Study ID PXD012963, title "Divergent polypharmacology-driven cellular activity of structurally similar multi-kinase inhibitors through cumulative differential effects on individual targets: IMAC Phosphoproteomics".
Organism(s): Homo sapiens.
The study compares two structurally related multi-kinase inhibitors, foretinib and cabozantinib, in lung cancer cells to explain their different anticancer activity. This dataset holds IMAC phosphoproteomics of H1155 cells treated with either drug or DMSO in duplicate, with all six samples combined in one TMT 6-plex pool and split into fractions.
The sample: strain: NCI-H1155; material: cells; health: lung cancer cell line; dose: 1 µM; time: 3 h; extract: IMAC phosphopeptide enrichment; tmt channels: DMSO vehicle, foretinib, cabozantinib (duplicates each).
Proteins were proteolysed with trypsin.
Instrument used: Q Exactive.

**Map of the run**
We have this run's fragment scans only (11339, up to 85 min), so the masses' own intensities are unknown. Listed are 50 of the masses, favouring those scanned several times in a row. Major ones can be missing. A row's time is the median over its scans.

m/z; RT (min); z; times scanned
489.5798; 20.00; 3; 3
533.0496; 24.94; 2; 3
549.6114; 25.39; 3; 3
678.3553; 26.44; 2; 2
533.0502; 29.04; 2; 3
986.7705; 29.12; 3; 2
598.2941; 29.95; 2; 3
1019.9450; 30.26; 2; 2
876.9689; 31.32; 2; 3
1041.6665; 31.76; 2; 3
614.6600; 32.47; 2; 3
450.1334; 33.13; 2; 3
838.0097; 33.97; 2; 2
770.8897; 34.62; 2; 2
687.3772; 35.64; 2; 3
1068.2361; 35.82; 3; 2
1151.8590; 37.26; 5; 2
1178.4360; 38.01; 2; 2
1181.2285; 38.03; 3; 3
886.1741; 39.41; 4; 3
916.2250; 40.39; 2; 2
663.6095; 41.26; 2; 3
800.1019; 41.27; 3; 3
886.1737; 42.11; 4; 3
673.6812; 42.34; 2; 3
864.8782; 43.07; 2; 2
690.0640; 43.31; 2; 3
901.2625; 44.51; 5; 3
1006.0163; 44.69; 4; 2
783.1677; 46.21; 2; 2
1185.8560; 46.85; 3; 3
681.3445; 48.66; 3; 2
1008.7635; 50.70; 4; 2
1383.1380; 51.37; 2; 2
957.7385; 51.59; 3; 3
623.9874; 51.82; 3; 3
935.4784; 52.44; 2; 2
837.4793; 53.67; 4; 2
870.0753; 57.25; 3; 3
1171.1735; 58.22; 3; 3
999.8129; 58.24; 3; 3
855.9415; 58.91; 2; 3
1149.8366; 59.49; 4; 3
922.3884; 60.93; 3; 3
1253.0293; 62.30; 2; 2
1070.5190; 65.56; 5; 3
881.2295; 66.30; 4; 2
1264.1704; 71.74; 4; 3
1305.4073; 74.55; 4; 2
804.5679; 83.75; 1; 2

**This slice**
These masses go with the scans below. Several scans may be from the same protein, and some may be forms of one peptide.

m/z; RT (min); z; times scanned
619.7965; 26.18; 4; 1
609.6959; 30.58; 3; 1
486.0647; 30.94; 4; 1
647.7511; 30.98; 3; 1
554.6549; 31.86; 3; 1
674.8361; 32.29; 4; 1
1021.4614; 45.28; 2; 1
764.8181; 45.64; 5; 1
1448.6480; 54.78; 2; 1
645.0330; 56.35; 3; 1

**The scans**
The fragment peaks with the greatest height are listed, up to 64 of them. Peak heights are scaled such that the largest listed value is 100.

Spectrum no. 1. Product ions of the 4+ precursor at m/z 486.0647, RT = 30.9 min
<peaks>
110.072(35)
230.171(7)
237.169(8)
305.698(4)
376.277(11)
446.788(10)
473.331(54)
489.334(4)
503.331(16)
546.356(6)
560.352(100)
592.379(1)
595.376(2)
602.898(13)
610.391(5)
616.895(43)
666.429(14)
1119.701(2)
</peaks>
Assigned peaks: 376.277 (y1 +K[TMT6plex]), 473.331 (y2 +P), 237.169 (y2^2+), 610.391 (y3 +H), 305.698 (y3^2+), 446.788 (b4^2+), 503.331 (b5^2+ +I), 1119.701 (b6 +N), 560.352 (b6^2+), 616.895 (b7^2+ +I), 666.429 (b8^2+ +V), 592.379 (y3-H2O), 110.072 (H immonium), 230.171 (whole tag)
Proposed peptides: {"[TMT6plex]-K[TMT6plex]FGTINIVHPK[TMT6plex]": "99%"}
Source protein: Phosphoserine aminotransferase (PSAT1, Q9Y617)

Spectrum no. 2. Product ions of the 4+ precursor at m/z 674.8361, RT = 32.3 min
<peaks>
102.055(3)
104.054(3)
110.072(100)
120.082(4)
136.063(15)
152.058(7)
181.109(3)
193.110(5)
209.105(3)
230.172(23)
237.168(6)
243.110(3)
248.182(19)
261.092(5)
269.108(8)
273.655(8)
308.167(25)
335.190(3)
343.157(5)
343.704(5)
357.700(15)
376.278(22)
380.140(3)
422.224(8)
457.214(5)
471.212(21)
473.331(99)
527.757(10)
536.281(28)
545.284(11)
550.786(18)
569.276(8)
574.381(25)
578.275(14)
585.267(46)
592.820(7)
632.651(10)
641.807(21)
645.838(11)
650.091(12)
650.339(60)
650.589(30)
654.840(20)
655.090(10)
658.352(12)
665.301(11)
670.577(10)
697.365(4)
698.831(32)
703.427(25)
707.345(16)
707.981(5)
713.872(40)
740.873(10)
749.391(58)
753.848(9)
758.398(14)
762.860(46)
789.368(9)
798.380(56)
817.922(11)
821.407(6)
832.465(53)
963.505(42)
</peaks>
Assigned peaks: 376.278 (y1 +K[+229.1629]), 473.331 (y2 +P), 237.168 (y2^2+), 574.381 (y3 +T), 703.427 (y4 +E), 832.465 (y5 +E), 963.505 (y6 +M), 550.786 (y7^2+ +H), 650.339 (y9^2+ +QA), 707.345 (y10^2+ +N), 821.407 (y12^2+ +DL), 665.301 (b14^3+), 343.704 (y4-NH3^2+), 698.831 (y10-NH3^2+), 670.577 (precursor-NH3^4+), 181.109 (int AH-CO), 209.105 (int AH), 243.110 (int NQ), 261.092 (int ME), 269.108 (int HM), 102.055 (E immonium), 104.054 (M immonium), 110.072 (H immonium), 230.172 (whole tag)
Proposed peptides: {"[+229.1629]-C[+58.0055]RS[+79.9663]VELDLNQAHMEETPK[+229.1629]": "90%"}
Source protein: Maternal embryonic leucine zipper kinase (MELK, Q14680)

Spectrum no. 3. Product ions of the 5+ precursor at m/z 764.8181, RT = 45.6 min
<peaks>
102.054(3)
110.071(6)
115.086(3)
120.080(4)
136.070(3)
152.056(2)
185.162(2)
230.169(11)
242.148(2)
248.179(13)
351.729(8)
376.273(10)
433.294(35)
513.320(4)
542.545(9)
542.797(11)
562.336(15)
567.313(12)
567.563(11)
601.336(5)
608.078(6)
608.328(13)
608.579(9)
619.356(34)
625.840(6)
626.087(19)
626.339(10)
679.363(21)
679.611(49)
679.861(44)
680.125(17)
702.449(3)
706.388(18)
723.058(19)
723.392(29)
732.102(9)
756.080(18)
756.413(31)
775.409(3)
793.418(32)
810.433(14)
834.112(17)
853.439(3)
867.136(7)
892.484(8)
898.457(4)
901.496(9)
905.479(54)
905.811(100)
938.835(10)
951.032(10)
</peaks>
Assigned peaks: 376.273 (y1 +K[TMT6plex]), 433.294 (y2 +G), 562.336 (y3 +E), 619.356 (y4 +G), 706.388 (y5 +S), 793.418 (y6 +S), 892.484 (y7 +V), 702.449 (b2 +[TMT6plex]-K[TMT6plex]D), 351.729 (b2^2+), 901.496 (b9^2+), 601.336 (b9^3+), 951.032 (b10^2+ +V), 723.058 (b12^3+ +HE), 756.080 (b13^3+ +V), 810.433 (b14^3+ +Y), 834.112 (b15^3+ +A), 867.136 (b16^3+ +V), 905.479 (b17^3+ +D), 775.409 (y6-H2O), 102.054 (E immonium), 110.071 (H immonium), 120.080 (F immonium), 230.169 (whole tag), 723.392 (b12^3+ 13C), 756.413 (b13^3+ 13C), 905.811 (b17^3+ 13C)
Proposed peptides: {"[TMT6plex]-K[TMT6plex]DHEK[TMT6plex]AEFEVHEVYAVDVLVSSGEGK[TMT6plex] at M+2": "99%"}
Source protein: Proliferation-associated protein 2G4 (PA2G4, Q9UQ80)

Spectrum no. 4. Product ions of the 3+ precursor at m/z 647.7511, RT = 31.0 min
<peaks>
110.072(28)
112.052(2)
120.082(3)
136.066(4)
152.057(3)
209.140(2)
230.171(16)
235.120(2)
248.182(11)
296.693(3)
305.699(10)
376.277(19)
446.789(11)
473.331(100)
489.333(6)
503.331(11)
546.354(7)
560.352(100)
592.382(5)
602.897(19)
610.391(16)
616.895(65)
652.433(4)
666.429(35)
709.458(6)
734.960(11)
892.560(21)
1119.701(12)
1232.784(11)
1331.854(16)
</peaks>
The same neutral mass as scan 1, at another charge and at about the same time. The peaks in common include that scan's b6, b6^2+, b7^2+, b8^2+, y1, y2, y3 and y3^2+.
Assigned peaks: 376.277 (y1 +K[TMT6plex]), 473.331 (y2 +P), 610.391 (y3 +H), 305.699 (y3^2+), 709.458 (y4 +V), 446.789 (b4^2+), 503.331 (b5^2+ +I), 1119.701 (b6 +N), 560.352 (b6^2+), 1232.784 (b7 +I), 616.895 (b7^2+), 1331.854 (b8 +V), 666.429 (b8^2+), 734.960 (b9^2+ +H), 592.382 (y3-H2O), 235.120 (int HP), 110.072 (H immonium), 120.082 (F immonium), 230.171 (whole tag)
Proposed peptides: {"[TMT6plex]-K[TMT6plex]FGTINIVHPK[TMT6plex]": "99%"}
Source protein: Phosphoserine aminotransferase (PSAT1, Q9Y617)

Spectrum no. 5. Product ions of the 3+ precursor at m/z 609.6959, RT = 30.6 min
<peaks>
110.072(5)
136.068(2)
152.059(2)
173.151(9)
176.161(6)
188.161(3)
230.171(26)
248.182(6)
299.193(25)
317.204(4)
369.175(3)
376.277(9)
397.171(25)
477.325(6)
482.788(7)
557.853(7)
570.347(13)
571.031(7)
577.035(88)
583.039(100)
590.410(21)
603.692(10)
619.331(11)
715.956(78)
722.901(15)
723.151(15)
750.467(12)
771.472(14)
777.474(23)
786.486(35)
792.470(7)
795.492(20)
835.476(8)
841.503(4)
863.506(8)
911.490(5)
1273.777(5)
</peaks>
Assigned peaks: 376.277 (y1 +K[TMT6plex]), 477.325 (y2 +T), 590.410 (y3 +L), 792.470 (y5 +SD), 863.506 (y6 +A), 715.956 (y9^2+ +PIK[TMT6plex]), 397.171 (b1 +[TMT6plex]-S[Phospho]), 482.788 (b4^2+ +PIK[TMT6plex]), 619.331 (b7^2+ +ASD), 570.347 (b7-H3PO4^2+), 369.175 (a1), 577.035 (precursor-H3PO4^3+), 603.692 (precursor-H2O^3+), 841.503 (int PIK[TMT6plex]ASD), 230.171 (whole tag)
Proposed peptides: {"[TMT6plex]-S[Phospho]PIK[TMT6plex]ASDLTK[TMT6plex]": "99%"}
Source protein: Deoxynucleotidyltransferase terminal-interacting protein 2 (DNTTIP2, Q5QJE6)

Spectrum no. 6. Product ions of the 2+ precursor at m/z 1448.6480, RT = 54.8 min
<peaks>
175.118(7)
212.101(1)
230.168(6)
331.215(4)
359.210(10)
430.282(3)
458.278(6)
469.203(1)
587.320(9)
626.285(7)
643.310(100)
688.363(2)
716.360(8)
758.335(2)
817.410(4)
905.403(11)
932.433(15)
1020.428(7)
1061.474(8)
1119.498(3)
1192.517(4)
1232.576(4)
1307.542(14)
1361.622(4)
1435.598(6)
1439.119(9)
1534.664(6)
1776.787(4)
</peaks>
Assigned peaks: 175.118 (y1 +R), 643.310 (y5), 758.335 (y6 +D), 905.403 (y7 +F), 1020.428 (y8 +D), 1119.498 (y9 +V), 1232.576 (y10 +L), 1361.622 (y11 +E), 359.210 (b1 +[TMT6plex]-E), 458.278 (b2 +V), 587.320 (b3 +E), 716.360 (b4 +E), 817.410 (b5 +T), 932.433 (b6 +D), 1061.474 (b7 +E), 1192.517 (b8 +M), 1307.542 (b9 +D), 1435.598 (b10 +Q), 1534.664 (b11 +V), 1776.787 (b13 +EL), 626.285 (y5-NH3), 331.215 (a1), 430.282 (a2), 688.363 (a4), 212.101 (int PN), 469.203 (int PNQE), 230.168 (whole tag)
Proposed peptides: {"[TMT6plex]-EVEETDEMDQVELVDFDPNQER at M+1": "99%"}
Source protein: DnaJ homolog subfamily A member 1 (DNAJA1, P31689)

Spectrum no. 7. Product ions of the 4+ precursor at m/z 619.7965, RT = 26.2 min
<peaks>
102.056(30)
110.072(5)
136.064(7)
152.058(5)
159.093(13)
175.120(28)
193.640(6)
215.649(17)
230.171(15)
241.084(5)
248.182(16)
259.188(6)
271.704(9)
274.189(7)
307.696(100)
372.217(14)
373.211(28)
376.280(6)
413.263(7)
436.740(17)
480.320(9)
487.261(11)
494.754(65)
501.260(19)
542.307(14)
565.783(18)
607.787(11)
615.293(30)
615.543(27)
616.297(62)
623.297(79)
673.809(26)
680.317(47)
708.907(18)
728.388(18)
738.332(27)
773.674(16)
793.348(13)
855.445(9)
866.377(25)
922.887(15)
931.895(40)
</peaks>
Assigned peaks: 175.120 (y1 +R), 274.189 (y2 +V), 215.649 (y3^2+ +R), 373.211 (y5^2+ +WE), 494.754 (y8^2+ +GGE), 616.297 (y10^2+ +NE), 673.809 (y11^2+ +D), 738.332 (y12^2+ +E), 931.895 (y15^2+ +EEE), 193.640 (b1^2+ +[TMT6plex]-R), 307.696 (b3^2+ +LD), 372.217 (b4^2+ +E), 436.740 (b5^2+ +E), 501.260 (b6^2+ +E), 565.783 (b7^2+ +E), 623.297 (b8^2+ +D), 680.317 (b9^2+ +N), 866.377 (b13^2+), 413.263 (y3-NH3), 542.307 (y4-NH3), 728.388 (y5-NH3), 607.787 (y10-NH3^2+), 922.887 (y15-H2O^2+), 855.445 (b5-NH3), 793.348 (b12-NH3^2+), 615.293 (precursor-H2O^4+), 615.543 (precursor-NH3^4+), 102.056 (E immonium), 159.093 (W immonium), 230.171 (whole tag)
Proposed peptides: {"[TMT6plex]-RLDEEEEDNEGGEWERVR": "99%"}
Source protein: Eukaryotic translation initiation factor 3 subunit C (EIF3C, Q99613)

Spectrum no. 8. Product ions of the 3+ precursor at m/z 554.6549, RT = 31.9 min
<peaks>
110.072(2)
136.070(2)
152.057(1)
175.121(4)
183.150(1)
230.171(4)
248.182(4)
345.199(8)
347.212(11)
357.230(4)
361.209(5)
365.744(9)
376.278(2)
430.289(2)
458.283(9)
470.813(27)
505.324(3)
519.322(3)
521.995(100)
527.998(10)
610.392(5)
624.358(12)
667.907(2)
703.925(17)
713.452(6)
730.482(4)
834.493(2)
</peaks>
Assigned peaks: 175.121 (y1 +R), 730.482 (y4 +PTK[TMT6plex]), 365.744 (y4^2+), 470.813 (y6^2+ +PL), 345.199 (b1 +[TMT6plex]-D), 458.283 (b2 +L), 713.452 (y4-NH3), 357.230 (y4-NH3^2+), 505.324 (y7-H3PO4^2+), 610.392 (y9-H3PO4^2+), 624.358 (b4-H3PO4), 834.493 (b6-H3PO4), 430.289 (a2), 521.995 (precursor-H3PO4^3+), 230.171 (whole tag)
Proposed peptides: {"[TMT6plex]-DLPS[Phospho]PLPTK[TMT6plex]R": "99%"}
Source protein: Cold shock domain-containing protein C2 (CSDC2, Q9Y534)

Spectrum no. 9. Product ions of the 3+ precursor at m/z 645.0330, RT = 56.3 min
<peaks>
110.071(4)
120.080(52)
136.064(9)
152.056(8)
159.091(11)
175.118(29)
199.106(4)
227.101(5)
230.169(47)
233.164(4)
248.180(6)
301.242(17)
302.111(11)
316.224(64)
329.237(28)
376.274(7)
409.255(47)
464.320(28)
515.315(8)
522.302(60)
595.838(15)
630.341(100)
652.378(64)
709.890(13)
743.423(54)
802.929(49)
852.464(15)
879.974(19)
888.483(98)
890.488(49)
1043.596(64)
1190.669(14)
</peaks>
Assigned peaks: 175.118 (y1 +R), 316.224 (y3^2+ +K[TMT6plex]V), 409.255 (y5^2+ +AD), 1043.596 (y7 +PE), 522.302 (y7^2+), 1190.669 (y8 +F), 595.838 (y8^2+), 652.378 (y9^2+ +L), 709.890 (y10^2+ +D), 802.929 (y11^2+ +W), 329.237 (b1 +[TMT6plex]-V), 515.315 (b2 +W), 630.341 (b3 +D), 743.423 (b4 +L), 890.488 (b5 +F), 301.242 (a1), 199.106 (int PE-CO), 227.101 (int PE), 302.111 (int WD), 120.080 (F immonium), 159.091 (W immonium), 230.169 (whole tag)
Proposed peptides: {"[TMT6plex]-VWDLFPEADK[TMT6plex]VR": "99%"}
Source protein: Eukaryotic translation initiation factor 3 subunit C (EIF3C, Q99613) (or a close relative)

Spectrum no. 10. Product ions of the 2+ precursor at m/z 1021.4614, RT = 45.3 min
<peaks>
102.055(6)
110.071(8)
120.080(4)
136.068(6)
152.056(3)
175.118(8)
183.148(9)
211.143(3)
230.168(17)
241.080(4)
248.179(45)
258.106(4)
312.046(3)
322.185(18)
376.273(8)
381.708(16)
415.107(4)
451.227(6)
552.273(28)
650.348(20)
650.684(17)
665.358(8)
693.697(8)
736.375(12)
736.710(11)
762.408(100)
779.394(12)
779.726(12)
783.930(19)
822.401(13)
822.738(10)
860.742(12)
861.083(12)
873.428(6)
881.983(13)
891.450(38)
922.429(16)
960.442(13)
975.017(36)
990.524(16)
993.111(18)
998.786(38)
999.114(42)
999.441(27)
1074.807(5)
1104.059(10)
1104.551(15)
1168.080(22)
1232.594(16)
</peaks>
Assigned peaks: -
Proposed peptides: unidentified

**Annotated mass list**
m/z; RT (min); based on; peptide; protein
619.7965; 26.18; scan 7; [TMT6plex]-RLDEEEEDNEGGEWERVR; EIF3C
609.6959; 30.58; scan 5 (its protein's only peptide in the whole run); [TMT6plex]-S[Phospho]PIK[TMT6plex]ASDLTK[TMT6plex]; DNTTIP2 (rests on one peptide)
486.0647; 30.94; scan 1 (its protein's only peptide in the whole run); [TMT6plex]-K[TMT6plex]FGTINIVHPK[TMT6plex]; PSAT1 (rests on one peptide)
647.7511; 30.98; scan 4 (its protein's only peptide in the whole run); [TMT6plex]-K[TMT6plex]FGTINIVHPK[TMT6plex]; PSAT1 (rests on one peptide)
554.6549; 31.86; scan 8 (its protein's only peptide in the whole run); [TMT6plex]-DLPS[Phospho]PLPTK[TMT6plex]R; CSDC2 (rests on one peptide)
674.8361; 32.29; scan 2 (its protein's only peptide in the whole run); [+229.1629]-C[+58.0055]RS[+79.9663]VELDLNQAHMEETPK[+229.1629]; MELK (rests on one peptide)
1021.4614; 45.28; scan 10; unassigned; -
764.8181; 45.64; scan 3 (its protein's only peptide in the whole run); [TMT6plex]-K[TMT6plex]DHEK[TMT6plex]AEFEVHEVYAVDVLVSSGEGK[TMT6plex] at M+2; PA2G4 (rests on one peptide)
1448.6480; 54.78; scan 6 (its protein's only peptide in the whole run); [TMT6plex]-EVEETDEMDQVELVDFDPNQER at M+1; DNAJA1 (rests on one peptide)
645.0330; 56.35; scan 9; [TMT6plex]-VWDLFPEADK[TMT6plex]VR; EIF3C (or a close relative)

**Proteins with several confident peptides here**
- Scans 7 and 9: 2 peptides of Eukaryotic translation initiation factor 3 subunit C (EIF3C, Q99613). These scans cover residues 288-305 and 765-776 of its 913 residues. 1 of the peptides could also come from a close relative.